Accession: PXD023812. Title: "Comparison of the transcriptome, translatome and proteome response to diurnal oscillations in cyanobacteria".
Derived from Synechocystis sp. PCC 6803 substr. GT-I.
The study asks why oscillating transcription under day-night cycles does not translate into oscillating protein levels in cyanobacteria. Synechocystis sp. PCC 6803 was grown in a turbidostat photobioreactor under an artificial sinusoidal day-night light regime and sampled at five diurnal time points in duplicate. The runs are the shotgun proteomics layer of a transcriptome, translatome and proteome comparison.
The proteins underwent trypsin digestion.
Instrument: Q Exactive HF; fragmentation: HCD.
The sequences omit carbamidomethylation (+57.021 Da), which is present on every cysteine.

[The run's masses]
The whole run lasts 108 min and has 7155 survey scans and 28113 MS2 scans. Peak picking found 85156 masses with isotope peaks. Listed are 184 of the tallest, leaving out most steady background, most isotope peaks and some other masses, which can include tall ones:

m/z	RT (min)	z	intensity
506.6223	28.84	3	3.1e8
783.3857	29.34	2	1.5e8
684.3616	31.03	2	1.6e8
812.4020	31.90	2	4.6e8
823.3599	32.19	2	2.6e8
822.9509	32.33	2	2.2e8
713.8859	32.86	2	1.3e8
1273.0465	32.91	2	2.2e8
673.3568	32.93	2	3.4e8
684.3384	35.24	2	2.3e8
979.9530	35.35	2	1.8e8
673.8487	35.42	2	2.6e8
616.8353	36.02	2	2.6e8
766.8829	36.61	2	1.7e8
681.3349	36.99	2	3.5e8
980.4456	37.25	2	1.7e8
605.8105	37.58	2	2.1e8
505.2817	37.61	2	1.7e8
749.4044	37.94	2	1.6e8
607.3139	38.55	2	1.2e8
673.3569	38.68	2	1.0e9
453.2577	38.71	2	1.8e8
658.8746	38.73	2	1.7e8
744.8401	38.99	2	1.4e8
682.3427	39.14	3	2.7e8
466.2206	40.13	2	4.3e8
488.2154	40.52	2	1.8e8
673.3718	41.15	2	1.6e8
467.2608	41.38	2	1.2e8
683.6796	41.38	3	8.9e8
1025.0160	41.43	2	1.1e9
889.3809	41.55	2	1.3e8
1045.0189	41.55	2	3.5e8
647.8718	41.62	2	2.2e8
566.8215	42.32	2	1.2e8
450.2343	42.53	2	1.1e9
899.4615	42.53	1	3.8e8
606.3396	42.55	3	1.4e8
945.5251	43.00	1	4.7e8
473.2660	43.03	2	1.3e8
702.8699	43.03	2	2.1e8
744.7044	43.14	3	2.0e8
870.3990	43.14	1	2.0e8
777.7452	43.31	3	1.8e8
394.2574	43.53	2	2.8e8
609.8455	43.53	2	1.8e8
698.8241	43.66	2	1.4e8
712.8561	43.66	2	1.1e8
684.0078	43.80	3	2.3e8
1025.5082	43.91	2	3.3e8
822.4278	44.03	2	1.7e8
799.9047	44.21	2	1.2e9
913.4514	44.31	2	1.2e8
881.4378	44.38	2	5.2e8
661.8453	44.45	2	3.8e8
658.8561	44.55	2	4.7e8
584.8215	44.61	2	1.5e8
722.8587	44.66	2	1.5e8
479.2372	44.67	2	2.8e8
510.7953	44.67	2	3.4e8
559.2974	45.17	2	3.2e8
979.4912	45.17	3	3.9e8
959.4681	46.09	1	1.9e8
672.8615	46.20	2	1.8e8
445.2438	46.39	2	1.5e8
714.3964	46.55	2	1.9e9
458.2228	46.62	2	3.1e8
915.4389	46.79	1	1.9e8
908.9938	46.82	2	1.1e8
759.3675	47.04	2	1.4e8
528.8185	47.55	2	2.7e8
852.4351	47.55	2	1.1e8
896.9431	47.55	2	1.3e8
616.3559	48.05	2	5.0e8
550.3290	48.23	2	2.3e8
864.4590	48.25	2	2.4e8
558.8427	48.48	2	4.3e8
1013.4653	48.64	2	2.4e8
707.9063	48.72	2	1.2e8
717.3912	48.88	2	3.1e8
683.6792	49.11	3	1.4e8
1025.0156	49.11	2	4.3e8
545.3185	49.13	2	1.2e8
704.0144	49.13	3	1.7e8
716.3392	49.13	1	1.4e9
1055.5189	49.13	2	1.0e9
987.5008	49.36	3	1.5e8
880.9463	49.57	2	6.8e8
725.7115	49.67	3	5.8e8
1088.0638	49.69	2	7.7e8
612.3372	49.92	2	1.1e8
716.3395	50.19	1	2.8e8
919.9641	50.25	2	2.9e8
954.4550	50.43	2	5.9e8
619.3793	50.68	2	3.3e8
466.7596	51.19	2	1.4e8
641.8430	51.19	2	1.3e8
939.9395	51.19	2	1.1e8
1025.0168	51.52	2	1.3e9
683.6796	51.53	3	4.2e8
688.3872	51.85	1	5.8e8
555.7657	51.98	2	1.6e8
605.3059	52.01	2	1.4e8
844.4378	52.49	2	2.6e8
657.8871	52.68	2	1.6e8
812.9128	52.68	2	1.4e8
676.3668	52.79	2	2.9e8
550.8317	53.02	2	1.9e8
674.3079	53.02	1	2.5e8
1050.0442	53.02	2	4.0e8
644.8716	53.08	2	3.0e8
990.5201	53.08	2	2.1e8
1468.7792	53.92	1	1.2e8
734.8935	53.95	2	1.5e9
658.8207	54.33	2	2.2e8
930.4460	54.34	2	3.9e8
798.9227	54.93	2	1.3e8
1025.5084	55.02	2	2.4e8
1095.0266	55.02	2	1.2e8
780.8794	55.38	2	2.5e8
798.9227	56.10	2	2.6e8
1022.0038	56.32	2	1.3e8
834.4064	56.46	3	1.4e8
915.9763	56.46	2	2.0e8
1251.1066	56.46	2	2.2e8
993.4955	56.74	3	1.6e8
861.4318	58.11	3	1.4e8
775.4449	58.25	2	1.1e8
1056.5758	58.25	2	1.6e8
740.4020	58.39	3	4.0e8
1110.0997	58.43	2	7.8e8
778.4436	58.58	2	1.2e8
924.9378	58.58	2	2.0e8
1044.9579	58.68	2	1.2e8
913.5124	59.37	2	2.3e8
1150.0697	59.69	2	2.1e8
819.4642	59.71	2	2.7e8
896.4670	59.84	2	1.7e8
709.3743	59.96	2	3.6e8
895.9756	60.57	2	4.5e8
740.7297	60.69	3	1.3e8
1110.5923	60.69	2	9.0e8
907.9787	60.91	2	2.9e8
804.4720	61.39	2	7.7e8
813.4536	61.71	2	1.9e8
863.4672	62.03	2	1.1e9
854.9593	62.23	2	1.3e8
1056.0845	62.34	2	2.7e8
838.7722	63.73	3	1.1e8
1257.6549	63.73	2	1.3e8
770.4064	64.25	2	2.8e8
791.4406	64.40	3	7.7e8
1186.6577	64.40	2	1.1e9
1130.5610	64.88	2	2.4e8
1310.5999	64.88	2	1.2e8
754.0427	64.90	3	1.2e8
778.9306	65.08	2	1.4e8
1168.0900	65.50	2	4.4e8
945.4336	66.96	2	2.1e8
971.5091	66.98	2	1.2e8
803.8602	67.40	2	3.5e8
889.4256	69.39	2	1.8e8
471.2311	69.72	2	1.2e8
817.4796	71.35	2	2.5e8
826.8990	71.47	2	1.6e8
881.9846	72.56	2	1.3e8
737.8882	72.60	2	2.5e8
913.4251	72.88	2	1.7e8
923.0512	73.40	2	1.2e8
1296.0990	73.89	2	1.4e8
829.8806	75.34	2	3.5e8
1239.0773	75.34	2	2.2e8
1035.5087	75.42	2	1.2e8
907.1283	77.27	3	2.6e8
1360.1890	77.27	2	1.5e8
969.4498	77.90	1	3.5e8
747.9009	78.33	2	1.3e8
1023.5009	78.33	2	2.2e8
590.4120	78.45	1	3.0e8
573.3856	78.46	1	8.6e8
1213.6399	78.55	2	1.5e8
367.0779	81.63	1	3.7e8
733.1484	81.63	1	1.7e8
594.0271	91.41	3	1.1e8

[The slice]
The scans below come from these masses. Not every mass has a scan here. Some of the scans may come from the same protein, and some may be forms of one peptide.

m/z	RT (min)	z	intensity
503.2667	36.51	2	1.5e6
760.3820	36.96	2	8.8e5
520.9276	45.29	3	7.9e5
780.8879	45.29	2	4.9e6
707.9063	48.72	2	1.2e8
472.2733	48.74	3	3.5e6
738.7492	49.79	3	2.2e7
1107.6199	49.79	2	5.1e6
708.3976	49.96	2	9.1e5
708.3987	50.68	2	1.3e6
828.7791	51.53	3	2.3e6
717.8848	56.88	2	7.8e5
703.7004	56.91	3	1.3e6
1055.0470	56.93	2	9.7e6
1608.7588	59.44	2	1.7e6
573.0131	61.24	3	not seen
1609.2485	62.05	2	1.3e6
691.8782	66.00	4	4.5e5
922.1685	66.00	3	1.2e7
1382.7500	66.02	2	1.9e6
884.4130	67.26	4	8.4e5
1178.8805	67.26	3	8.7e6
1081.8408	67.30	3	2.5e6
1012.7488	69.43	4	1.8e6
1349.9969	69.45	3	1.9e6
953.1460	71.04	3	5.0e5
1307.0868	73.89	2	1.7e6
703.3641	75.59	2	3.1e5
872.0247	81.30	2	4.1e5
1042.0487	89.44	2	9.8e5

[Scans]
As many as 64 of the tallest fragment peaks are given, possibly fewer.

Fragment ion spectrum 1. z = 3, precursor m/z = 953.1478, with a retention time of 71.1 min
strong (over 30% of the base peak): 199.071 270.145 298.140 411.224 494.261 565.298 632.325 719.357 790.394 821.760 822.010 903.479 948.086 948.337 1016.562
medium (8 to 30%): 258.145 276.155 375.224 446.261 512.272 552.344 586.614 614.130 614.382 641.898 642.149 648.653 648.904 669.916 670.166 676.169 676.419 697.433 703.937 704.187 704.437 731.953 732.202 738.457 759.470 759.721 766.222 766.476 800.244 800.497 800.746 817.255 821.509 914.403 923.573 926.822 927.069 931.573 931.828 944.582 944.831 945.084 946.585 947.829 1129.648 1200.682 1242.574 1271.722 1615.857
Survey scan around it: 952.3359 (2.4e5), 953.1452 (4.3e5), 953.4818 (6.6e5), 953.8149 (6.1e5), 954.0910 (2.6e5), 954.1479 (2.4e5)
Sequences that fit:
#1 (+26)-DGVLTAGNCSQITDGAAALLLASGEAVEK	0.90
Source protein: Acetyl-CoA acetyltransferase (phaA, P73825)
Peak identities: 276.155 = y2 +EK, 375.224 = y3 +V, 446.261 = y4 +A, 632.325 = y6 +GE, 719.357 = y7 +S, 790.394 = y8 +A, 903.479 = y9 +L, 1016.562 = y10 +L, 1129.648 = y11 +L, 1200.682 = y12 +A, 1271.722 = y13 +A, 1615.857 = y17, 199.071 = b2 +(+26)-DG, 298.140 = b3 +V, 411.224 = b4 +L, 512.272 = b5 +T, 914.403 = b9, 1242.574 = b12 +SQI, 258.145 = y2-H2O, 494.261 = b5-H2O, 565.298 = b6-H2O, 270.145 = a3

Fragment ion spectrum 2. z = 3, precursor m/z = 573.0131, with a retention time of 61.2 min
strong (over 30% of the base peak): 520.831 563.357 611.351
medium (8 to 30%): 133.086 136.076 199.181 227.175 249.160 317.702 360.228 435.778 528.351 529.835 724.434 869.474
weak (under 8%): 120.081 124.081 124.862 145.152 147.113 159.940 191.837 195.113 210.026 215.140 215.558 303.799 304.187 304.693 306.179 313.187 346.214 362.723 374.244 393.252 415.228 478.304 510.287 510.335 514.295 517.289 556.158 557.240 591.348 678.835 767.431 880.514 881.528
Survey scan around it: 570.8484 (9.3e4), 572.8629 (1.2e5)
Sequences that fit:
#1 ILLGSPDLALIPVGGGPK	0.90
Source protein: Slr2005 protein (slr2005, P73222)
Peak identities: 147.113 = y1 +K, 415.228 = y5, 514.295 = y6 +V, 611.351 = y7 +P, 306.179 = y7++, 724.434 = y8 +I, 362.723 = y8++, 227.175 = b2 +IL, 880.514 = b9, 563.357 = b6-H2O, 199.181 = a2

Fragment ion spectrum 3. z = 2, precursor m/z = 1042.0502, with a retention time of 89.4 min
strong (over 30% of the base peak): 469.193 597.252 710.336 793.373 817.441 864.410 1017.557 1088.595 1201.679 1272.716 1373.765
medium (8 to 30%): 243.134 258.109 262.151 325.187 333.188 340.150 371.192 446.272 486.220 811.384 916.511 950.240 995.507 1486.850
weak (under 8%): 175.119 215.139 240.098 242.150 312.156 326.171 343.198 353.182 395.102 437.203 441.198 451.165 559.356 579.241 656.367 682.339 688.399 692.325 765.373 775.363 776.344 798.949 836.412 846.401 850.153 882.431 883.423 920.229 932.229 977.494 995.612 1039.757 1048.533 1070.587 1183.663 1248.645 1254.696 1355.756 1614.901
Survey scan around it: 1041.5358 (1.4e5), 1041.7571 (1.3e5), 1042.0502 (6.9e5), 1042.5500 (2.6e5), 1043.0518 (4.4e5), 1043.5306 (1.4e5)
Sequences that fit:
#1 (pyro)-QDLEQLTAIATVEEILASR	0.99
Source protein: MorR protein (morR, P72730)
Peak identities: 175.119 = y1 +R, 262.151 = y2 +S, 333.188 = y3 +A, 446.272 = y4 +L, 559.356 = y5 +I, 688.399 = y6 +E, 817.441 = y7 +E, 916.511 = y8 +V, 1017.557 = y9 +T, 1088.595 = y10 +A, 1201.679 = y11 +I, 1272.716 = y12 +A, 1373.765 = y13 +T, 1486.850 = y14 +L, 1614.901 = y15 +Q, 340.150 = b3 +(pyro)-QDL, 469.193 = b4 +E, 597.252 = b5 +Q, 710.336 = b6 +L, 811.384 = b7 +T, 995.507 = b9 +AI, 1070.587 = y10-H2O, 1183.663 = y11-H2O, 1254.696 = y12-H2O, 1355.756 = y13-H2O, 798.949 = y15-H2O++, 579.241 = b5-H2O, 692.325 = b6-H2O, 793.373 = b7-H2O, 864.410 = b8-H2O, 977.494 = b9-H2O, 1048.533 = b10-H2O, 1248.645 = b12-H2O, 312.156 = a3, 441.198 = a4, 682.339 = a6, 215.139 = int(LT), 240.098 = int(EQ-H2O), 242.150 = int(QL), 243.134 = int(LE), 258.109 = int(EQ), 325.187 = int(QLT-H2O), 343.198 = int(QLT), 353.182 = int(LEQ-H2O), 371.192 = int(LEQ), 486.220 = int(DLEQ)

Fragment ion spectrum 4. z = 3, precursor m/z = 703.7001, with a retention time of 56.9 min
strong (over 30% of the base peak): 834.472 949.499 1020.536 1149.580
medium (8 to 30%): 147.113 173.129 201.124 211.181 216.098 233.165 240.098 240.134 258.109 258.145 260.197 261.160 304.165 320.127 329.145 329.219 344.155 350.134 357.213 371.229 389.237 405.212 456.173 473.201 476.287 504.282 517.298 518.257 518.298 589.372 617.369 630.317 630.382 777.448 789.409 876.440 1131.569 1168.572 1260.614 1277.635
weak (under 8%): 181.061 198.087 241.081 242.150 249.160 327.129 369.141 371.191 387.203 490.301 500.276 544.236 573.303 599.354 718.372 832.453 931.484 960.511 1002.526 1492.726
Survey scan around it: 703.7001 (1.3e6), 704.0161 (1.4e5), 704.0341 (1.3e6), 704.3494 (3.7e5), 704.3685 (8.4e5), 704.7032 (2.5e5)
Sequences that fit:
#1 VTGVFISQQEAN(deam)GFLQELK	0.99
Source protein: Slr0924 protein (slr0924, Q55386)
Peak identities: 147.113 = y1 +K, 260.197 = y2 +L, 389.237 = y3 +E, 517.298 = y4 +Q, 630.382 = y5 +L, 777.448 = y6 +F, 834.472 = y7 +G, 949.499 = y8 +N(deam), 1020.536 = y9 +A, 1149.580 = y10 +E, 1277.635 = y11 +Q, 1492.726 = y13 +SQ, 201.124 = b2 +VT, 258.145 = b3 +G, 357.213 = b4 +V, 504.282 = b5 +F, 617.369 = b6 +I, 832.453 = b8 +SQ, 960.511 = b9 +Q, 371.229 = y3-H2O, 500.276 = y4-NH3, 931.484 = y8-H2O, 1002.526 = y9-H2O, 1131.569 = y10-H2O, 1260.614 = y11-NH3, 630.317 = y11-H2O++, 240.134 = b3-H2O, 599.354 = b6-H2O, 173.129 = a2, 329.219 = a4, 476.287 = a5, 589.372 = a6, 198.087 = int(SQ-H2O), 216.098 = int(SQ), 233.165 = int(FI-CO), 240.098 = int(QE-H2O), 242.150 = int(LQ), 258.109 = int(QE), 261.160 = int(FI), 304.165 = int(GVF), 329.145 = int(QEA), 344.155 = int(SQQ), 371.191 = int(LQE), 405.212 = int(TGVF), 473.201 = int(SQQE), 518.257 = int(FLQE)

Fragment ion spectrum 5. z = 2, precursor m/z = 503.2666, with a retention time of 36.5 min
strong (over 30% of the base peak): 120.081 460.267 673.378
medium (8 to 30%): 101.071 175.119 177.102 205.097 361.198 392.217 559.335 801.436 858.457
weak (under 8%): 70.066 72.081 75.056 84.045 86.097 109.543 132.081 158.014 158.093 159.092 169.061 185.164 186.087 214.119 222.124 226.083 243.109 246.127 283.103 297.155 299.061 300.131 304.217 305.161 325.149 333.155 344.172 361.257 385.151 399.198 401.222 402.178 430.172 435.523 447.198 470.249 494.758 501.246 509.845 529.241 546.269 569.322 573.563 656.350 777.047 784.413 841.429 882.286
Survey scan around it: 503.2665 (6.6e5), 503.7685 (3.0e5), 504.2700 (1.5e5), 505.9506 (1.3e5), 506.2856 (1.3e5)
Sequences that fit:
#1 FGQNVVWR	0.99
Source protein: Slr2005 protein (slr2005, P73222)
Peak identities: 175.119 = y1 +R, 361.198 = y2 +W, 460.267 = y3 +V, 559.335 = y4 +V, 673.378 = y5 +N, 801.436 = y6 +Q, 401.222 = y6++, 858.457 = y7 +G, 205.097 = b2 +FG, 333.155 = b3 +Q, 447.198 = b4 +N, 546.269 = b5 +V, 158.093 = y1-NH3, 344.172 = y2-NH3, 656.350 = y5-NH3, 784.413 = y6-NH3, 841.429 = y7-NH3, 430.172 = b4-NH3, 529.241 = b5-NH3, 177.102 = a2, 305.161 = a3, 494.758 = precursor-NH3++, 186.087 = int(GQ), 214.119 = int(NV), 243.109 = int(QN), 300.131 = int(GQN), 399.198 = int(GQNV), 72.081 = Imm-V, 84.045 = Imm-Q-NH3, 101.071 = Imm-Q, 120.081 = Imm-F, 159.092 = Imm-W

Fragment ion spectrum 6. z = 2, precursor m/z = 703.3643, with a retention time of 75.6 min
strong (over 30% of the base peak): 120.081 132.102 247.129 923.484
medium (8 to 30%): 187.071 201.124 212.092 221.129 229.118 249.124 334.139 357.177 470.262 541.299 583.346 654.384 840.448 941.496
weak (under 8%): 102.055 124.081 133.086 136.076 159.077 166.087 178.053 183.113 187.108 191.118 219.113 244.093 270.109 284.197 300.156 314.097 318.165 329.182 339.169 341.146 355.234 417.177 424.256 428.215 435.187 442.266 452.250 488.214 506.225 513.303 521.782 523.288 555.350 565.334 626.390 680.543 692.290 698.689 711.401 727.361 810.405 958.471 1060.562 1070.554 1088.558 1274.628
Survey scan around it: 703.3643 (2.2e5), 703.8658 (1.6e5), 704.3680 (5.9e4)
Sequences that fit:
#1 IN(deam)AGLLAGETFADL	0.90
Source protein: Ssl0832 protein (ssl0832, P74691)
Peak identities: 132.102 = y1 +L, 247.129 = y2 +D, 318.165 = y3 +A, 229.118 = b2 +IN(deam), 300.156 = b3 +A, 357.177 = b4 +G, 470.262 = b5 +L, 583.346 = b6 +L, 654.384 = b7 +A, 711.401 = b8 +G, 840.448 = b9 +E, 941.496 = b10 +T, 1088.558 = b11 +F, 1274.628 = b13 +AD, 212.092 = b2-NH3, 339.169 = b4-H2O, 452.250 = b5-H2O, 565.334 = b6-H2O, 923.484 = b10-H2O, 1070.554 = b11-H2O, 201.124 = a2, 329.182 = a4, 442.266 = a5, 555.350 = a6, 626.390 = a7, 1060.562 = a11, 159.077 = int(N(deam)A-CO), 187.071 = int(N(deam)A), 191.118 = int(FA-CO), 219.113 = int(FA), 221.129 = int(TF-CO), 244.093 = int(N(deam)AG), 249.124 = int(TF), 284.197 = int(GLL), 334.139 = int(FAD), 355.234 = int(AGLL), 435.187 = int(GETF), 102.055 = Imm-E, 120.081 = Imm-F

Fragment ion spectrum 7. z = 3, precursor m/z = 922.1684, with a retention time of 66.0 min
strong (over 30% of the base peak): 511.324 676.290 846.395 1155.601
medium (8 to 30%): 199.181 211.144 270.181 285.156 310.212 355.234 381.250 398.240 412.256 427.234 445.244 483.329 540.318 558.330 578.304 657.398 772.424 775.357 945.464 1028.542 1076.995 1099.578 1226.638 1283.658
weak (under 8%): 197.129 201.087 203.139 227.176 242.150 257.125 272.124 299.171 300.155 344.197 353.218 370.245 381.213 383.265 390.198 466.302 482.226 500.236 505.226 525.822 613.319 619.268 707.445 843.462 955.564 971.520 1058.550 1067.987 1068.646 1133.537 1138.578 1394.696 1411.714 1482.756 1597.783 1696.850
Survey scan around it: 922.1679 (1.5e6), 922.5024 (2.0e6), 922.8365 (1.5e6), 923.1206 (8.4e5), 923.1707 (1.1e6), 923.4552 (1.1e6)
Sequences that fit:
#1 ILQGVPVFTIVDAQGAPLVAVGNDNEK	0.99
Source protein: Slr0924 protein (slr0924, Q55386)
Peak identities: 390.198 = y3 +NEK, 505.226 = y4 +D, 619.268 = y5 +N, 676.290 = y6 +G, 775.357 = y7 +V, 846.395 = y8 +A, 945.464 = y9 +V, 1058.550 = y10 +L, 1155.601 = y11 +P, 578.304 = y11++, 1226.638 = y12 +A, 1283.658 = y13 +G, 1411.714 = y14 +Q, 1482.756 = y15 +A, 1597.783 = y16 +D, 1696.850 = y17 +V, 227.176 = b2 +IL, 355.234 = b3 +Q, 412.256 = b4 +G, 511.324 = b5 +V, 707.445 = b7 +PV, 955.564 = b9 +FT, 1068.646 = b10 +I, 1138.578 = y11-NH3, 1394.696 = y14-NH3, 199.181 = a2, 483.329 = a5, 197.129 = int(VP), 211.144 = int(PL), 242.150 = int(LQ), 257.125 = int(AQG), 270.181 = int(VAV), 285.156 = int(QGV), 299.171 = int(LQG), 310.212 = int(PLV), 344.197 = int(PVF), 353.218 = int(GVPV), 381.250 = int(APLV), 383.265 = int(LVAV), 398.240 = int(LQGV), 445.244 = int(PVFT), 558.330 = int(PVFTI), 657.398 = int(PVFTIV)

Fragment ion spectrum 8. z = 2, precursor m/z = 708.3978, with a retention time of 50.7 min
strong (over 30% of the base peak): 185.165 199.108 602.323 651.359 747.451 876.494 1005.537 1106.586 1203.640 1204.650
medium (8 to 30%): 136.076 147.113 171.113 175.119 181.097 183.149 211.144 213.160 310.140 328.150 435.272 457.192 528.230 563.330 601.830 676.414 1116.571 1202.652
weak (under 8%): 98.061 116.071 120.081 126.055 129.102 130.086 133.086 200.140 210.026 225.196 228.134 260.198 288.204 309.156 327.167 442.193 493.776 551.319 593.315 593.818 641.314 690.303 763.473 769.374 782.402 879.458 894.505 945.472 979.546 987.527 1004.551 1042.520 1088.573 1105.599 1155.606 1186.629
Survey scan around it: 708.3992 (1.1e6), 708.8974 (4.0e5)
Sequences that fit:
#1 IVPTQ(deam)EAIQFIR	0.99
Source protein: Slr0924 protein (slr0924, Q55386)
Peak identities: 175.119 = y1 +R, 288.204 = y2 +I, 435.272 = y3 +F, 563.330 = y4 +Q, 676.414 = y5 +I, 747.451 = y6 +A, 876.494 = y7 +E, 1005.537 = y8 +Q(deam), 1106.586 = y9 +T, 1203.640 = y10 +P, 602.323 = y10++, 213.160 = b2 +IV, 987.527 = y8-H2O, 1088.573 = y9-H2O, 593.315 = y10-H2O++, 185.165 = a2, 171.113 = int(PT-CO), 181.097 = int(PT-H2O), 199.108 = int(PT), 310.140 = int(PTQ(deam)-H2O), 328.150 = int(PTQ(deam)), 457.192 = int(PTQ(deam)E), 528.230 = int(PTQ(deam)EA), 641.314 = int(PTQ(deam)EAI), 120.081 = Imm-F, 593.818 = y10-H2O++ iso1, 1204.650 = y10 iso1

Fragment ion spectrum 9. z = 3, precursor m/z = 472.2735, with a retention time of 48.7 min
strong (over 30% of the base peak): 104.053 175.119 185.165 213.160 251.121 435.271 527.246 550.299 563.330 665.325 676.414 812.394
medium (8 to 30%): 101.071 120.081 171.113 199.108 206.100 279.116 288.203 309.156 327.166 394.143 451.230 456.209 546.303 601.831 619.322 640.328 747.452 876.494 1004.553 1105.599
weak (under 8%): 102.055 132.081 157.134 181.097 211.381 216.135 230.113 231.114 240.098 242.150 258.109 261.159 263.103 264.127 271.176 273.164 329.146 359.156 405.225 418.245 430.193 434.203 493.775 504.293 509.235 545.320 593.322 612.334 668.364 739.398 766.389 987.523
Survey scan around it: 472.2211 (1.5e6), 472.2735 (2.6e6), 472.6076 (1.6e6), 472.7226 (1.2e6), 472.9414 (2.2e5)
Relative to scan 8, the neutral mass is about 0.98 Da lighter. Recurring here: that scan's b2, y1, y2, y3, y4, y5, y6 and y7. Moved by the same mass, divided by the ion's charge: that scan's y8 to 1004.553, y9 to 1105.599, y10++ to 601.831.
Sequences that fit:
#1 IVPTQEAIQFIR	0.99
Source protein: Slr0924 protein (slr0924, Q55386)
Peak identities: 175.119 = y1 +R, 288.203 = y2 +I, 435.271 = y3 +F, 563.330 = y4 +Q, 676.414 = y5 +I, 747.452 = y6 +A, 876.494 = y7 +E, 1004.553 = y8 +Q, 1105.599 = y9 +T, 601.831 = y10++ +P, 213.160 = b2 +IV, 668.364 = b6, 739.398 = b7 +A, 271.176 = y2-NH3, 418.245 = y3-NH3, 545.320 = y4-H2O, 546.303 = y4-NH3, 987.523 = y8-NH3, 493.775 = y8-H2O++, 593.322 = y10-NH3++, 185.165 = a2, 171.113 = int(PT-CO), 181.097 = int(PT-H2O), 199.108 = int(PT), 230.113 = int(TQ), 240.098 = int(QE-H2O), 242.150 = int(IQ), 258.109 = int(QE), 261.159 = int(FI), 309.156 = int(PTQ-H2O), 327.166 = int(PTQ), 329.146 = int(QEA), 359.156 = int(TQE), 430.193 = int(TQEA), 456.209 = int(PTQE), 527.246 = int(PTQEA), 640.328 = int(PTQEAI), 101.071 = Imm-Q, 102.055 = Imm-E, 120.081 = Imm-F

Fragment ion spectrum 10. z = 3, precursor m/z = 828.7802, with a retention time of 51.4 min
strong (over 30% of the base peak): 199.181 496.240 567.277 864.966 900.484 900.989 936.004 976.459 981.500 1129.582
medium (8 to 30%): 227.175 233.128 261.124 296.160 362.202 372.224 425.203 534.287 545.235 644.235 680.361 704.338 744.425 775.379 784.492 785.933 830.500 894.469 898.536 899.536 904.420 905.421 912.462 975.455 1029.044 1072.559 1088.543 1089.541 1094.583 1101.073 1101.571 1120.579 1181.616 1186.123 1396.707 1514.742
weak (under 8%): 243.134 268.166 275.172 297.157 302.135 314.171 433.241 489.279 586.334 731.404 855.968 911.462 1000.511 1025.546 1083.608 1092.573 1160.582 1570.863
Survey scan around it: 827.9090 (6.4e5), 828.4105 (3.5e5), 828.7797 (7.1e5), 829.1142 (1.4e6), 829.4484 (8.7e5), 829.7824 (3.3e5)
Sequences that fit:
#1 ILGGSWAAGTPSRFPELPITASQK	0.99
Source protein: Acetyl-CoA acetyltransferase (phaA, P73825)
Peak identities: 275.172 = y2 +QK, 362.202 = y3 +S, 433.241 = y4 +A, 534.287 = y5 +T, 744.425 = y7 +PI, 1083.608 = y10 +PEL, 1570.863 = y14, 785.933 = y14++, 864.966 = y16++ +GT, 900.484 = y17++ +A, 936.004 = y18++ +A, 1029.044 = y19++ +W, 1072.559 = y20++ +S, 1101.073 = y21++ +G, 1129.582 = y22++ +G, 1186.123 = y23++ +L, 227.175 = b2 +IL, 855.968 = y16-H2O++, 1120.579 = y22-H2O++, 199.181 = a2, 243.134 = int(EL), 900.989 = y17++ iso1, 1101.571 = y21++ iso1

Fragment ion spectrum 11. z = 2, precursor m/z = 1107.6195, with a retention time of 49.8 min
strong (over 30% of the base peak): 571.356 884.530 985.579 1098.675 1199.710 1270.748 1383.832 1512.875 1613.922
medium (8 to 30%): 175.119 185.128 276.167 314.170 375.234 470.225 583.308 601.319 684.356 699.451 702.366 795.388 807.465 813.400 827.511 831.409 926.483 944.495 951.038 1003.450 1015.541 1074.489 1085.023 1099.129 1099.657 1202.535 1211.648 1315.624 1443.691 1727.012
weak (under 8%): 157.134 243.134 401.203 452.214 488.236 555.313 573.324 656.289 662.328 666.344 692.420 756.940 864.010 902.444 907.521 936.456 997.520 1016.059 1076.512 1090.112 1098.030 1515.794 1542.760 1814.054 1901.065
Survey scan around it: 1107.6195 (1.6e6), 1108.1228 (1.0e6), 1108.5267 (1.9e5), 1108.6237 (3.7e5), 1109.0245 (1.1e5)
Sequences that fit:
#1 ALESSLTELATITGQKPVVTR	0.99
Source protein: Large ribosomal subunit protein uL5 (rplE, P73308)
Peak identities: 175.119 = y1 +R, 276.167 = y2 +T, 375.234 = y3 +V, 571.356 = y5 +PV, 699.451 = y6 +K, 827.511 = y7 +Q, 884.530 = y8 +G, 985.579 = y9 +T, 1199.710 = y11 +TI, 1270.748 = y12 +A, 1383.832 = y13 +L, 692.420 = y13++, 1512.875 = y14 +E, 756.940 = y14++, 1613.922 = y15 +T, 807.465 = y15++, 1727.012 = y16 +L, 864.010 = y16++, 907.521 = y17++ +S, 1901.065 = y18 +S, 951.038 = y18++, 185.128 = b2 +AL, 314.170 = b3 +E, 401.203 = b4 +S, 488.236 = b5 +S, 601.319 = b6 +L, 702.366 = b7 +T, 831.409 = b8 +E, 944.495 = b9 +L, 1515.794 = b15, 470.225 = b5-H2O, 583.308 = b6-H2O, 684.356 = b7-H2O, 813.400 = b8-H2O, 926.483 = b9-H2O, 997.520 = b10-H2O, 1211.648 = b12-H2O, 157.134 = a2, 573.324 = a6, 243.134 = int(LE)
Likely co-fragmented peptide: SATGDELVQLQAPEDMNLER (2+, m/z 1108.53): 662.328 = y5, 1003.450 = y8, 1074.489 = y9, 1315.624 = y11, 1443.691 = y12, 1542.760 = y13

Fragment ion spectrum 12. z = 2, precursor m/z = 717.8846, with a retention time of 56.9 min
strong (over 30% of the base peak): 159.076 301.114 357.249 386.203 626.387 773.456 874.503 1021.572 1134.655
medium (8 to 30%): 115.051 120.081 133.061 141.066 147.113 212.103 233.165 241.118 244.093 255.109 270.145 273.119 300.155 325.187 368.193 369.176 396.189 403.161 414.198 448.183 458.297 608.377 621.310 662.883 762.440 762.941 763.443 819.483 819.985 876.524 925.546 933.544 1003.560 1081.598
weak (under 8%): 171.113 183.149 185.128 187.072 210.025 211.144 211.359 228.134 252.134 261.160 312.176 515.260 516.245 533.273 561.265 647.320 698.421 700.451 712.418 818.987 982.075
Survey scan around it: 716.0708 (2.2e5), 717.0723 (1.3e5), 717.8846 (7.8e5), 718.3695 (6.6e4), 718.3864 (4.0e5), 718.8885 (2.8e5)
Sequences that fit:
#1 GGN(deam)ALFTFPATPIK	0.98
Source protein: Slr0876 protein (slr0876, P73556)
Peak identities: 147.113 = y1 +K, 357.249 = y3 +PI, 458.297 = y4 +T, 626.387 = y6 +PA, 773.456 = y7 +F, 874.503 = y8 +T, 1021.572 = y9 +F, 1134.655 = y10 +L, 115.051 = b2 +GG, 301.114 = b4 +N(deam)A, 414.198 = b5 +L, 561.265 = b6 +F, 608.377 = y6-H2O, 1003.560 = y9-H2O, 396.189 = b5-H2O, 273.119 = a4, 386.203 = a5, 533.273 = a6, 159.076 = int(N(deam)A-CO), 183.149 = int(PI-CO), 185.128 = int(AL), 187.072 = int(N(deam)A), 211.144 = int(PI), 233.165 = int(LF-CO), 244.093 = int(GN(deam)A), 252.134 = int(PAT-H2O), 261.160 = int(LF), 270.145 = int(PAT), 300.155 = int(N(deam)AL), 120.081 = Imm-F

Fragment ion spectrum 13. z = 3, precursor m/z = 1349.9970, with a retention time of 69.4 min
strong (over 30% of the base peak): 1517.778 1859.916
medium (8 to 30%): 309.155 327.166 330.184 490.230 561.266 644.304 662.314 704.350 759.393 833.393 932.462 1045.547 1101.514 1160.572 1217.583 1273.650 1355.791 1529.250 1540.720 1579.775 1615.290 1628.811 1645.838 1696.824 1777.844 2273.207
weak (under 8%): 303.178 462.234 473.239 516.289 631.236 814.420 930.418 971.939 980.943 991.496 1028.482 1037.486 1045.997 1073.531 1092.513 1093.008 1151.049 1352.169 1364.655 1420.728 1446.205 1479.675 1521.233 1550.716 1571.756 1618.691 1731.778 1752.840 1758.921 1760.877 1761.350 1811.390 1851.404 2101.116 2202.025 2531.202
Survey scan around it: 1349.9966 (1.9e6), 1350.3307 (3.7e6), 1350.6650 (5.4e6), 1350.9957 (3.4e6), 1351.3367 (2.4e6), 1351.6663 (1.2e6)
Sequences that fit:
#1 MVVPTQYATPAADRGNCDLQTLQPFLDLVEGMNVQR	0.99
Source protein: Slr2005 protein (slr2005, P73222)
Peak identities: 303.178 = y2 +QR, 516.289 = y4 +NV, 704.350 = y6 +GM, 833.393 = y7 +E, 932.462 = y8 +V, 1045.547 = y9 +L, 1160.572 = y10 +D, 1273.650 = y11 +L, 1420.728 = y12 +F, 1517.778 = y13 +P, 759.393 = y13++, 1645.838 = y14 +Q, 1758.921 = y15 +L, 2101.116 = y18 +LQT, 1352.169 = y23++, 1529.250 = y27++, 1579.775 = y28++ +T, 1615.290 = y29++ +A, 1696.824 = y30++ +Y, 1811.390 = y32++ +TQ, 1859.916 = y33++ +P, 330.184 = b3 +MVV, 991.496 = b9, 2531.202 = b23, 1628.811 = y14-NH3, 814.420 = y14-H2O++, 1851.404 = y33-NH3++, 309.155 = int(PTQ-H2O), 327.166 = int(PTQ), 473.239 = int(PFLD), 490.230 = int(PTQY), 561.266 = int(PTQYA), 662.314 = int(PTQYAT)

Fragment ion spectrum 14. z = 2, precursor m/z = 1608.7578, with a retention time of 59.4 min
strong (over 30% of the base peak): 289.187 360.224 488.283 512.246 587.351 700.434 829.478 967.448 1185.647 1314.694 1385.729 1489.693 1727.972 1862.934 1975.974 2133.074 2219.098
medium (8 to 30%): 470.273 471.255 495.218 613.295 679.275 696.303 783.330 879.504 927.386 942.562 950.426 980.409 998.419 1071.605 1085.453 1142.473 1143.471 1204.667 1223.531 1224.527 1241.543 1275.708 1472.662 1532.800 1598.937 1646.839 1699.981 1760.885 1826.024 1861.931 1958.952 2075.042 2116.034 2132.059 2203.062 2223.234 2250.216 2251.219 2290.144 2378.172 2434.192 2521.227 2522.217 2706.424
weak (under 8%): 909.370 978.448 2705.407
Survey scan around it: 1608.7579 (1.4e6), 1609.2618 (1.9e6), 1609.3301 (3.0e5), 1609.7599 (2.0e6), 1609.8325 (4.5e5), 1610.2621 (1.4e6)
Sequences that fit:
#1 VNYN(deam)GFSGSASGVNTNNFAENELELVQAAAK	0.75
#2 VN(deam)YNGFSGSASGVNTNNFAENELELVQAAAK	0.20
Source protein: Photosystem I reaction center subunit IV (psaE, P12975)
Peak identities, taking the likeliest candidate: 289.187 = y3 +AAK, 360.224 = y4 +A, 488.283 = y5 +Q, 587.351 = y6 +V, 700.434 = y7 +L, 829.478 = y8 +E, 942.562 = y9 +L, 1071.605 = y10 +E, 1185.647 = y11 +N, 1314.694 = y12 +E, 1385.729 = y13 +A, 1532.800 = y14 +F, 1646.839 = y15 +N, 1760.885 = y16 +N, 1861.931 = y17 +T, 1975.974 = y18 +N, 2075.042 = y19 +V, 2132.059 = y20 +G, 2219.098 = y21 +S, 2290.144 = y22 +A, 2434.192 = y24 +GS, 2521.227 = y25 +S, 696.303 = b6, 783.330 = b7 +S, 927.386 = b9 +GS, 998.419 = b10 +A, 1085.453 = b11 +S, 1142.473 = b12 +G, 1241.543 = b13 +V, 471.255 = y5-NH3, 1958.952 = y18-NH3, 679.275 = b6-NH3, 909.370 = b9-H2O, 980.409 = b10-H2O, 1223.531 = b13-H2O, 1224.527 = b13-NH3, 1143.471 = b12 iso1, 1862.934 = y17 iso1, 2133.074 = y20 iso1, 2522.217 = y25 iso1

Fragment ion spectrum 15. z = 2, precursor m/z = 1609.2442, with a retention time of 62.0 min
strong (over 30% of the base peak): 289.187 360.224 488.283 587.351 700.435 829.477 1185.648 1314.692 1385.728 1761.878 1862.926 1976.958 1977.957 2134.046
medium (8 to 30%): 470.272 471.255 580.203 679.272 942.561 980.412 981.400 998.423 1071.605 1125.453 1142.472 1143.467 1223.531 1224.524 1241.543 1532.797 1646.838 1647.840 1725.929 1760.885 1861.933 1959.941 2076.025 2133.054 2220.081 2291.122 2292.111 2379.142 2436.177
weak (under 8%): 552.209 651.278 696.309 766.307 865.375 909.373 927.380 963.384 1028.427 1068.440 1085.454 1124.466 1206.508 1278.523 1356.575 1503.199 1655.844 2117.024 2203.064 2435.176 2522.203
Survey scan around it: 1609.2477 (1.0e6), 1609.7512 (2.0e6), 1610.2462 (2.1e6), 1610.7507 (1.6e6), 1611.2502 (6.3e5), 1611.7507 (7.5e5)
Sequences that fit:
#1 VNYN(deam)GFSGSASGVN(deam)TNNFAENELELVQAAAK	0.65
#2 VN(deam)YNGFSGSASGVN(deam)TNNFAENELELVQAAAK	0.20
#3 VNYN(deam)GFSGSASGVNTN(deam)NFAENELELVQAAAK	0.05
Source protein: Photosystem I reaction center subunit IV (psaE, P12975)
Peak identities, taking the likeliest candidate: 289.187 = y3 +AAK, 360.224 = y4 +A, 488.283 = y5 +Q, 587.351 = y6 +V, 700.435 = y7 +L, 829.477 = y8 +E, 942.561 = y9 +L, 1071.605 = y10 +E, 1185.648 = y11 +N, 1314.692 = y12 +E, 1385.728 = y13 +A, 1532.797 = y14 +F, 1646.838 = y15 +N, 1760.885 = y16 +N, 1861.933 = y17 +T, 1976.958 = y18 +N(deam), 2076.025 = y19 +V, 2133.054 = y20 +G, 2220.081 = y21 +S, 2291.122 = y22 +A, 2435.176 = y24 +GS, 2522.203 = y25 +S, 927.380 = b9, 998.423 = b10 +A, 1085.454 = b11 +S, 1142.472 = b12 +G, 1241.543 = b13 +V, 1356.575 = b14 +N(deam), 471.255 = y5-NH3, 1959.941 = y18-NH3, 2203.064 = y21-NH3, 679.272 = b6-NH3, 766.307 = b7-NH3, 909.373 = b9-H2O, 980.412 = b10-H2O, 981.400 = b10-NH3, 1124.466 = b12-H2O, 1125.453 = b12-NH3, 1223.531 = b13-H2O, 1224.524 = b13-NH3, 1143.467 = b12 iso1, 1647.840 = y15 iso1, 1761.878 = y16 iso1, 1862.926 = y17 iso1, 1977.957 = y18 iso1, 2134.046 = y20 iso1, 2292.111 = y22 iso1, 2436.177 = y24 iso1

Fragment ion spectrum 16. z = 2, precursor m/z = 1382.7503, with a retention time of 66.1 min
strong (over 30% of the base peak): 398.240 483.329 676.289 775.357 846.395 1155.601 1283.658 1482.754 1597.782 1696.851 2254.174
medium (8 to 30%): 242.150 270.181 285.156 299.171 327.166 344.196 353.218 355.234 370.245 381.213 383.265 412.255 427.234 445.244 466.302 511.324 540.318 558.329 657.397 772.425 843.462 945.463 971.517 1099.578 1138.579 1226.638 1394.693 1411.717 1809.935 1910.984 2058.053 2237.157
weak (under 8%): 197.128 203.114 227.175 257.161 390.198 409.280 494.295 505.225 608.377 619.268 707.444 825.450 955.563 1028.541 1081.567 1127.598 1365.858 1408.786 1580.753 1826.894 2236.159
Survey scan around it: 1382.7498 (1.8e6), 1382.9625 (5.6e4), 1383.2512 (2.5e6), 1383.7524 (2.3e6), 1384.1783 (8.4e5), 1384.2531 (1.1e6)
The same neutral mass as scan 7, in a different charge state and at about the same time. The peaks in common include scan 7's y9, y11, y12, y13, y14, y15, y16 and y17.
Sequences that fit:
#1 ILQGVPVFTIVDAQGAPLVAVGNDNEK	0.99
Source protein: Slr0924 protein (slr0924, Q55386)
Peak identities: 390.198 = y3 +NEK, 505.225 = y4 +D, 619.268 = y5 +N, 676.289 = y6 +G, 775.357 = y7 +V, 846.395 = y8 +A, 945.463 = y9 +V, 1155.601 = y11 +PL, 1226.638 = y12 +A, 1283.658 = y13 +G, 1411.717 = y14 +Q, 1482.754 = y15 +A, 1597.782 = y16 +D, 1696.851 = y17 +V, 1809.935 = y18 +I, 1910.984 = y19 +T, 2058.053 = y20 +F, 2254.174 = y22 +PV, 1127.598 = y22++, 227.175 = b2 +IL, 355.234 = b3 +Q, 412.255 = b4 +G, 511.324 = b5 +V, 608.377 = b6 +P, 707.444 = b7 +V, 955.563 = b9 +FT, 1138.579 = y11-NH3, 1394.693 = y14-NH3, 1580.753 = y16-NH3, 2236.159 = y22-H2O, 2237.157 = y22-NH3, 494.295 = b5-NH3, 483.329 = a5, 197.128 = int(VP), 242.150 = int(LQ), 270.181 = int(VAV), 285.156 = int(QGV), 299.171 = int(LQG), 344.196 = int(PVF), 353.218 = int(GVPV), 383.265 = int(LVAV), 398.240 = int(LQGV), 445.244 = int(PVFT), 558.329 = int(PVFTI), 657.397 = int(PVFTIV)

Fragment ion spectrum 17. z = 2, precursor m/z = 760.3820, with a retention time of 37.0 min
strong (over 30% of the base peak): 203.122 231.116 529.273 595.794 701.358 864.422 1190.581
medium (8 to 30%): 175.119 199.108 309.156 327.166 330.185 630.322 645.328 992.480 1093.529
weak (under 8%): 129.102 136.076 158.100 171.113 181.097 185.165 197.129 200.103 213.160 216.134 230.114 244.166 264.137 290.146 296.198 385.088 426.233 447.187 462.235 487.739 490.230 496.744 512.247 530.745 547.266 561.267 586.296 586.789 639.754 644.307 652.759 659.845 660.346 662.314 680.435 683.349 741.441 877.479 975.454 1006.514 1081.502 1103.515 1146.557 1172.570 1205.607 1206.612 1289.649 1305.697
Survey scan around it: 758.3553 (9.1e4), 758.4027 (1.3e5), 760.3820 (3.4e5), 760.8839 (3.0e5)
Sequences that fit:
#1 MVVPTQYATPAADR	0.99
Source protein: Slr2005 protein (slr2005, P73222)
Peak identities: 175.119 = y1 +R, 290.146 = y2 +D, 529.273 = y5 +PAA, 630.322 = y6 +T, 701.358 = y7 +A, 864.422 = y8 +Y, 992.480 = y9 +Q, 496.744 = y9++, 1093.529 = y10 +T, 547.266 = y10++, 1190.581 = y11 +P, 595.794 = y11++, 1289.649 = y12 +V, 645.328 = y12++, 231.116 = b2 +MV, 330.185 = b3 +V, 512.247 = y5-NH3, 683.349 = y7-H2O, 975.454 = y9-NH3, 487.739 = y9-H2O++, 1172.570 = y11-H2O, 586.789 = y11-H2O++, 203.122 = a2, 171.113 = int(PT-CO), 181.097 = int(PT-H2O), 197.129 = int(VP), 199.108 = int(PT), 230.114 = int(TQ), 296.198 = int(VVP), 309.156 = int(PTQ-H2O), 327.166 = int(PTQ), 426.233 = int(VPTQ), 490.230 = int(PTQY), 561.267 = int(PTQYA), 662.314 = int(PTQYAT), 136.076 = Imm-Y

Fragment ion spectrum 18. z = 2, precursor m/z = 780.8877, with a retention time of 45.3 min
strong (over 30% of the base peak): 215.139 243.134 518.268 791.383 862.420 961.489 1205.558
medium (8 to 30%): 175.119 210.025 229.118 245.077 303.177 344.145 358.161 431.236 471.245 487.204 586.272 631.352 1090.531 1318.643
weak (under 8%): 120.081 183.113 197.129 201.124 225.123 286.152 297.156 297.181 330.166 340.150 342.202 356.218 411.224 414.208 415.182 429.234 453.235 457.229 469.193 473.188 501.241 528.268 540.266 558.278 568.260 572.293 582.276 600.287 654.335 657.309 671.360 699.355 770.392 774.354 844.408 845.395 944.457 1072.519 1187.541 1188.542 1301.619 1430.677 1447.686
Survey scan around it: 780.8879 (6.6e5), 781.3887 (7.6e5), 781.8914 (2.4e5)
Sequences that fit:
#1 IELDEVACLSQQR	0.99
Source protein: Acetyl-CoA acetyltransferase (phaA, P73825)
Peak identities: 175.119 = y1 +R, 303.177 = y2 +Q, 431.236 = y3 +Q, 518.268 = y4 +S, 631.352 = y5 +L, 791.383 = y6 +C, 862.420 = y7 +A, 961.489 = y8 +V, 1090.531 = y9 +E, 1205.558 = y10 +D, 1318.643 = y11 +L, 1447.686 = y12 +E, 243.134 = b2 +IE, 356.218 = b3 +L, 471.245 = b4 +D, 600.287 = b5 +E, 699.355 = b6 +V, 770.392 = b7 +A, 286.152 = y2-NH3, 414.208 = y3-NH3, 501.241 = y4-NH3, 774.354 = y6-NH3, 844.408 = y7-H2O, 845.395 = y7-NH3, 944.457 = y8-NH3, 1072.519 = y9-H2O, 1187.541 = y10-H2O, 1188.542 = y10-NH3, 1301.619 = y11-NH3, 225.123 = b2-H2O, 453.235 = b4-H2O, 582.276 = b5-H2O, 215.139 = a2, 572.293 = a5, 671.360 = a6, 183.113 = int(LS-H2O), 201.124 = int(LS), 229.118 = int(LD), 245.077 = int(DE), 340.150 = int(ELD-H2O), 344.145 = int(DEV), 358.161 = int(ELD), 415.182 = int(DEVA), 457.229 = int(LDEV), 487.204 = int(ELDE)

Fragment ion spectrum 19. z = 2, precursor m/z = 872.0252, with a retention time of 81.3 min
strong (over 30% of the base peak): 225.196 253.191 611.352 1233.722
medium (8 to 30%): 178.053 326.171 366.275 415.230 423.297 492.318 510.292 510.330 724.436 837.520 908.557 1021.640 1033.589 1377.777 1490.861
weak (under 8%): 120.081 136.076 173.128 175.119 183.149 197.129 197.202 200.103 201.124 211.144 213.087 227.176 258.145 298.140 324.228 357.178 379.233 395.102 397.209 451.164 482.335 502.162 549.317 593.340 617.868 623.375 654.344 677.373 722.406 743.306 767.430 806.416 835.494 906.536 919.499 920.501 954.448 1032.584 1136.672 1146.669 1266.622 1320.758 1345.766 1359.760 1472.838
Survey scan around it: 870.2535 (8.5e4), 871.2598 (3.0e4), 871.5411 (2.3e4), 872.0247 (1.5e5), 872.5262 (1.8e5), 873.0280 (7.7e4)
Against scan 2, this peptide measures about 26.02 Da heavier. Recurring here: that scan's y5, y7 and y8. Shifted by that mass: that scan's b2 to 253.191, b9 to 906.536.
Sequences that fit:
#1 (+26)-ILLGSPDLALIPVGGGPK	0.85
Source protein: Slr2005 protein (slr2005, P73222)
Peak identities: 415.230 = y5, 611.352 = y7 +PV, 724.436 = y8 +I, 837.520 = y9 +L, 908.557 = y10 +A, 1021.640 = y11 +L, 1136.672 = y12 +D, 1233.722 = y13 +P, 1320.758 = y14 +S, 1377.777 = y15 +G, 1490.861 = y16 +L, 253.191 = b2 +(+26)-IL, 366.275 = b3 +L, 423.297 = b4 +G, 510.330 = b5 +S, 722.406 = b7 +PD, 835.494 = b8 +L, 906.536 = b9 +A, 1359.760 = y15-H2O, 1472.838 = y16-H2O, 492.318 = b5-H2O, 225.196 = a2, 482.335 = a5, 183.149 = int(IP-CO), 197.129 = int(PV), 211.144 = int(IP), 213.087 = int(PD), 227.176 = int(LL), 258.145 = int(LGS), 324.228 = int(LIP), 326.171 = int(PDL), 397.209 = int(PDLA), 510.292 = int(PDLAL), 623.375 = int(PDLALI)

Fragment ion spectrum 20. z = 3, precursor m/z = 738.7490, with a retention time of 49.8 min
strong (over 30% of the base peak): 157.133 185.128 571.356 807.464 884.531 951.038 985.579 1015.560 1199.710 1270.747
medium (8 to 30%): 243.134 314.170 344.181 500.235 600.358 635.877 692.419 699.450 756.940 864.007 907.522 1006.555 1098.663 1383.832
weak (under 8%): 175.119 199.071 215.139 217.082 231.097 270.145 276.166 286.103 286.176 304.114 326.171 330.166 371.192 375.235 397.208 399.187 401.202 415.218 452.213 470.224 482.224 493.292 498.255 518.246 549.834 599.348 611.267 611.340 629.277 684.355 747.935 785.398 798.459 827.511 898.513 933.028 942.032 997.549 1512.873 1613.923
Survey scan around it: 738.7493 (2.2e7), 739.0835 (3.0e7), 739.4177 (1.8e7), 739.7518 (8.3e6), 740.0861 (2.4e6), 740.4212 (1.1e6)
The same neutral mass as scan 11, at another charge and at about the same time. Shared peaks include scan 11's y13++, y14, y14++, y15, y15++, y16++, y17++ and y18++.
Sequences that fit:
#1 ALESSLTELATITGQKPVVTR	0.99
Source protein: Large ribosomal subunit protein uL5 (rplE, P73308)
Peak identities: 175.119 = y1 +R, 276.166 = y2 +T, 375.235 = y3 +V, 571.356 = y5 +PV, 699.450 = y6 +K, 827.511 = y7 +Q, 884.531 = y8 +G, 985.579 = y9 +T, 493.292 = y9++, 1098.663 = y10 +I, 549.834 = y10++, 1199.710 = y11 +T, 600.358 = y11++, 1270.747 = y12 +A, 635.877 = y12++, 1383.832 = y13 +L, 692.419 = y13++, 1512.873 = y14 +E, 756.940 = y14++, 1613.923 = y15 +T, 807.464 = y15++, 864.007 = y16++ +L, 907.522 = y17++ +S, 951.038 = y18++ +S, 1015.560 = y19++ +E, 185.128 = b2 +AL, 314.170 = b3 +E, 401.202 = b4 +S, 747.935 = y14-H2O++, 798.459 = y15-H2O++, 898.513 = y17-H2O++, 942.032 = y18-H2O++, 1006.555 = y19-H2O++, 470.224 = b5-H2O, 684.355 = b7-H2O, 157.133 = a2, 286.176 = a3, 199.071 = int(ES-H2O), 215.139 = int(LT), 217.082 = int(ES), 231.097 = int(TE), 243.134 = int(LE), 286.103 = int(ESS-H2O), 304.114 = int(ESS), 326.171 = int(LTE-H2O), 330.166 = int(LES), 344.181 = int(LTE), 415.218 = int(TELA)

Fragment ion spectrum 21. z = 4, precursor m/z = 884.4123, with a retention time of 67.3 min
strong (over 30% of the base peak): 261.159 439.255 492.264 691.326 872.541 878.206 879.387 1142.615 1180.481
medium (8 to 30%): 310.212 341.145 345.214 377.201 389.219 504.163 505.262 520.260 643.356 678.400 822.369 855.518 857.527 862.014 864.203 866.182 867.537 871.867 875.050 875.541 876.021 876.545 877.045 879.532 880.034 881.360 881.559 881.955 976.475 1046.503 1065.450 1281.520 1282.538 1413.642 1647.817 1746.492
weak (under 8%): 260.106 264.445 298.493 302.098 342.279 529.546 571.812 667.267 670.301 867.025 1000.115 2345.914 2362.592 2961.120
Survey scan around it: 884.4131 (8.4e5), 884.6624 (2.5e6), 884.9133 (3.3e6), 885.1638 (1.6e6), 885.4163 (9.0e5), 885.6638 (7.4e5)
Sequences that fit:
#1 FLMGAPENLTDLLLHDGLTDSTN(deam)GEGMGEQTEK	0.90
Source protein: Acetyl-CoA acetyltransferase (phaA, P73825)
Peak identities: 377.201 = y3 +TEK, 505.262 = y4 +Q, 691.326 = y6 +GE, 822.369 = y7 +M, 879.387 = y8 +G, 1065.450 = y10 +GE, 1180.481 = y11 +N(deam), 1281.520 = y12 +T, 261.159 = b2 +FL, 520.260 = b5 +MGA, 881.955 = b16-H2O++, 1413.642 = b27-H2O++, 492.264 = a5, 260.106 = int(MGA), 302.098 = int(N(deam)GE), 341.145 = int(PEN), 670.301 = int(PENLTD)

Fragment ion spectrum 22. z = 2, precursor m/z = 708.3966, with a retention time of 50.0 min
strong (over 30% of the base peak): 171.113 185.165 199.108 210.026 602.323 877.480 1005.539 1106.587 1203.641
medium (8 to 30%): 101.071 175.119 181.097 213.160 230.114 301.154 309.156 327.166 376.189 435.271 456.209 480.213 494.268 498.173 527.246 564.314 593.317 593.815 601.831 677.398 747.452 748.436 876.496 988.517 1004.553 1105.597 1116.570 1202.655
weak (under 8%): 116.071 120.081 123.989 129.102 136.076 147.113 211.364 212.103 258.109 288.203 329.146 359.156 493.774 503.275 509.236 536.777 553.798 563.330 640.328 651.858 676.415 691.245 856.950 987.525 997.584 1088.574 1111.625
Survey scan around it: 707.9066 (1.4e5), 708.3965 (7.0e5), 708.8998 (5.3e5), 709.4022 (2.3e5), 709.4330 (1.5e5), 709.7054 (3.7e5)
Same precursor as scan 8. A modification may sit on another residue here, which would move the fragments between the two sites. The peaks in common include that scan's b2, y1, y2, y3, y8, y9, y10 and y10++.
Sequences that fit:
#1 IVPTQEAIQ(deam)FIR	0.95
Source protein: Slr0924 protein (slr0924, Q55386)
Peak identities: 175.119 = y1 +R, 288.203 = y2 +I, 435.271 = y3 +F, 564.314 = y4 +Q(deam), 677.398 = y5 +I, 748.436 = y6 +A, 877.480 = y7 +E, 1005.539 = y8 +Q, 503.275 = y8++, 1106.587 = y9 +T, 553.798 = y9++, 1203.641 = y10 +P, 602.323 = y10++, 651.858 = y11++ +V, 213.160 = b2 +IV, 987.525 = y8-H2O, 988.517 = y8-NH3, 494.268 = y8-H2O++, 1088.574 = y9-H2O, 593.317 = y10-H2O++, 593.815 = y10-NH3++, 185.165 = a2, 171.113 = int(PT-CO), 181.097 = int(PT-H2O), 199.108 = int(PT), 212.103 = int(TQ-H2O), 230.114 = int(TQ), 258.109 = int(QE), 309.156 = int(PTQ-H2O), 327.166 = int(PTQ), 329.146 = int(QEA), 359.156 = int(TQE), 456.209 = int(PTQE), 527.246 = int(PTQEA), 640.328 = int(PTQEAI), 101.071 = Imm-Q, 120.081 = Imm-F

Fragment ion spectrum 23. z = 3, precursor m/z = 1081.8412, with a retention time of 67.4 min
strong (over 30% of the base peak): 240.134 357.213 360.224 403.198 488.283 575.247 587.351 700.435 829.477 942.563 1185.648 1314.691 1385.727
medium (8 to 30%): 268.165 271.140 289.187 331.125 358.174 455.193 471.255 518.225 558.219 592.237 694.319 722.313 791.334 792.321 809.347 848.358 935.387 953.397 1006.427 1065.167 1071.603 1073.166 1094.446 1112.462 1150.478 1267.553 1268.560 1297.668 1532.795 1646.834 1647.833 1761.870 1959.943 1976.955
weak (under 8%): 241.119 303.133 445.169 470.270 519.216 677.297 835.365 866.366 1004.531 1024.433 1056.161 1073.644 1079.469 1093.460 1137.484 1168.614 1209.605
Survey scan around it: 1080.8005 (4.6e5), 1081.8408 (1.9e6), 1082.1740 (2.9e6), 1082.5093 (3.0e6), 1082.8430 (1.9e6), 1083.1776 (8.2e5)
Sequences that fit:
#1 VNYNGFS(fo)GSASGVNTNNFAENELELVQAAAK	0.40
#2 VNYNGFSGSAS(fo)GVNTNNFAENELELVQAAAK	0.15
#3 VNYNGFSGS(fo)ASGVNTNNFAENELELVQAAAK	0.15
Source protein: Photosystem I reaction center subunit IV (psaE, P12975), if the peptide is right
Peak identities, taking the likeliest candidate: 289.187 = y3 +AAK, 360.224 = y4 +A, 488.283 = y5 +Q, 587.351 = y6 +V, 700.435 = y7 +L, 829.477 = y8 +E, 942.563 = y9 +L, 1071.603 = y10 +E, 1185.648 = y11 +N, 1314.691 = y12 +E, 1385.727 = y13 +A, 1532.795 = y14 +F, 1646.834 = y15 +N, 1112.462 = b11, 1268.560 = b13 +GV, 471.255 = y5-NH3, 1168.614 = y11-NH3, 1297.668 = y12-NH3, 1094.446 = b11-H2O, 271.140 = int(GVN), 331.125 = int(S(fo)GSA), 358.174 = int(SGVN), 1647.833 = y15 iso1

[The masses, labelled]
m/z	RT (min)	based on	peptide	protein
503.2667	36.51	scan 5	FGQNVVWR	Slr2005 protein (P73222)
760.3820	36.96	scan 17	MVVPTQYATPAADR	Slr2005 protein (P73222)
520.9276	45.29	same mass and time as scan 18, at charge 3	IELDEVACLSQQR	phaA
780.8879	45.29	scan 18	IELDEVACLSQQR	phaA
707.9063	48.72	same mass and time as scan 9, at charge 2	IVPTQEAIQFIR	Slr0924 protein (Q55386)
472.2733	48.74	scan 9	IVPTQEAIQFIR	Slr0924 protein (Q55386)
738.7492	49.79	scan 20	ALESSLTELATITGQKPVVTR	rplE
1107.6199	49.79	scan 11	ALESSLTELATITGQKPVVTR	rplE
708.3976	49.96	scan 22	IVPTQEAIQ(deam)FIR	Slr0924 protein (Q55386)
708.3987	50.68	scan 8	IVPTQ(deam)EAIQFIR	Slr0924 protein (Q55386)
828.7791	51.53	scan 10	ILGGSWAAGTPSRFPELPITASQK	phaA
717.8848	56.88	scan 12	GGN(deam)ALFTFPATPIK	Slr0876 protein (P73556)
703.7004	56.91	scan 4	VTGVFISQQEAN(deam)GFLQELK	Slr0924 protein (Q55386)
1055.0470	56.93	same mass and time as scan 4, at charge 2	VTGVFISQQEAN(deam)GFLQELK	Slr0924 protein (Q55386)
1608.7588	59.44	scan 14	VNYN(deam)GFSGSASGVNTNNFAENELELVQAAAK (site uncertain)	psaE
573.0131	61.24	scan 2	ILLGSPDLALIPVGGGPK	Slr2005 protein (P73222)
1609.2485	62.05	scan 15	VNYN(deam)GFSGSASGVN(deam)TNNFAENELELVQAAAK (site uncertain)	psaE
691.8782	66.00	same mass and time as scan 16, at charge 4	ILQGVPVFTIVDAQGAPLVAVGNDNEK	Slr0924 protein (Q55386)
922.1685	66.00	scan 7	ILQGVPVFTIVDAQGAPLVAVGNDNEK	Slr0924 protein (Q55386)
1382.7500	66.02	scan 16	ILQGVPVFTIVDAQGAPLVAVGNDNEK	Slr0924 protein (Q55386)
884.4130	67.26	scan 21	FLMGAPENLTDLLLHDGLTDSTN(deam)GEGMGEQTEK	phaA
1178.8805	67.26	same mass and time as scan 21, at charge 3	FLMGAPENLTDLLLHDGLTDSTN(deam)GEGMGEQTEK	phaA
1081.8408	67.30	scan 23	VNYNGFS(fo)GSASGVNTNNFAENELELVQAAAK (only a guess)	psaE, if the peptide is right
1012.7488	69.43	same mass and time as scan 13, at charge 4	MVVPTQYATPAADRGNCDLQTLQPFLDLVEGMNVQR	Slr2005 protein (P73222)
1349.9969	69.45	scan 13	MVVPTQYATPAADRGNCDLQTLQPFLDLVEGMNVQR	Slr2005 protein (P73222)
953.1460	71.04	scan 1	(+26)-DGVLTAGNCSQITDGAAALLLASGEAVEK	phaA
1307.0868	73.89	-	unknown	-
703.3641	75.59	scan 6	IN(deam)AGLLAGETFADL	Ssl0832 protein (P74691)
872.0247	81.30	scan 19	(+26)-ILLGSPDLALIPVGGGPK	Slr2005 protein (P73222)
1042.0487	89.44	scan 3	(pyro)-QDLEQLTAIATVEEILASR	morR

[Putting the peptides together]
- Scans 1, 10, 18 and 21: 4 peptides of Acetyl-CoA acetyltransferase (phaA, P73825). These scans cover residues 135-167, 177-189, 242-270 and 279-302 of its 396 residues.
- Scans 2, 5, 13, 17 and 19: 4 peptides of Slr2005 protein (slr2005, P73222). These scans cover residues 130-137, 161-178 and 196-231 of its 261 residues.
- Scans 4, 7, 8, 9, 16 and 22: 3 peptides of Slr0924 protein (slr0924, Q55386). These scans cover residues 84-129 and 267-278 of its 286 residues.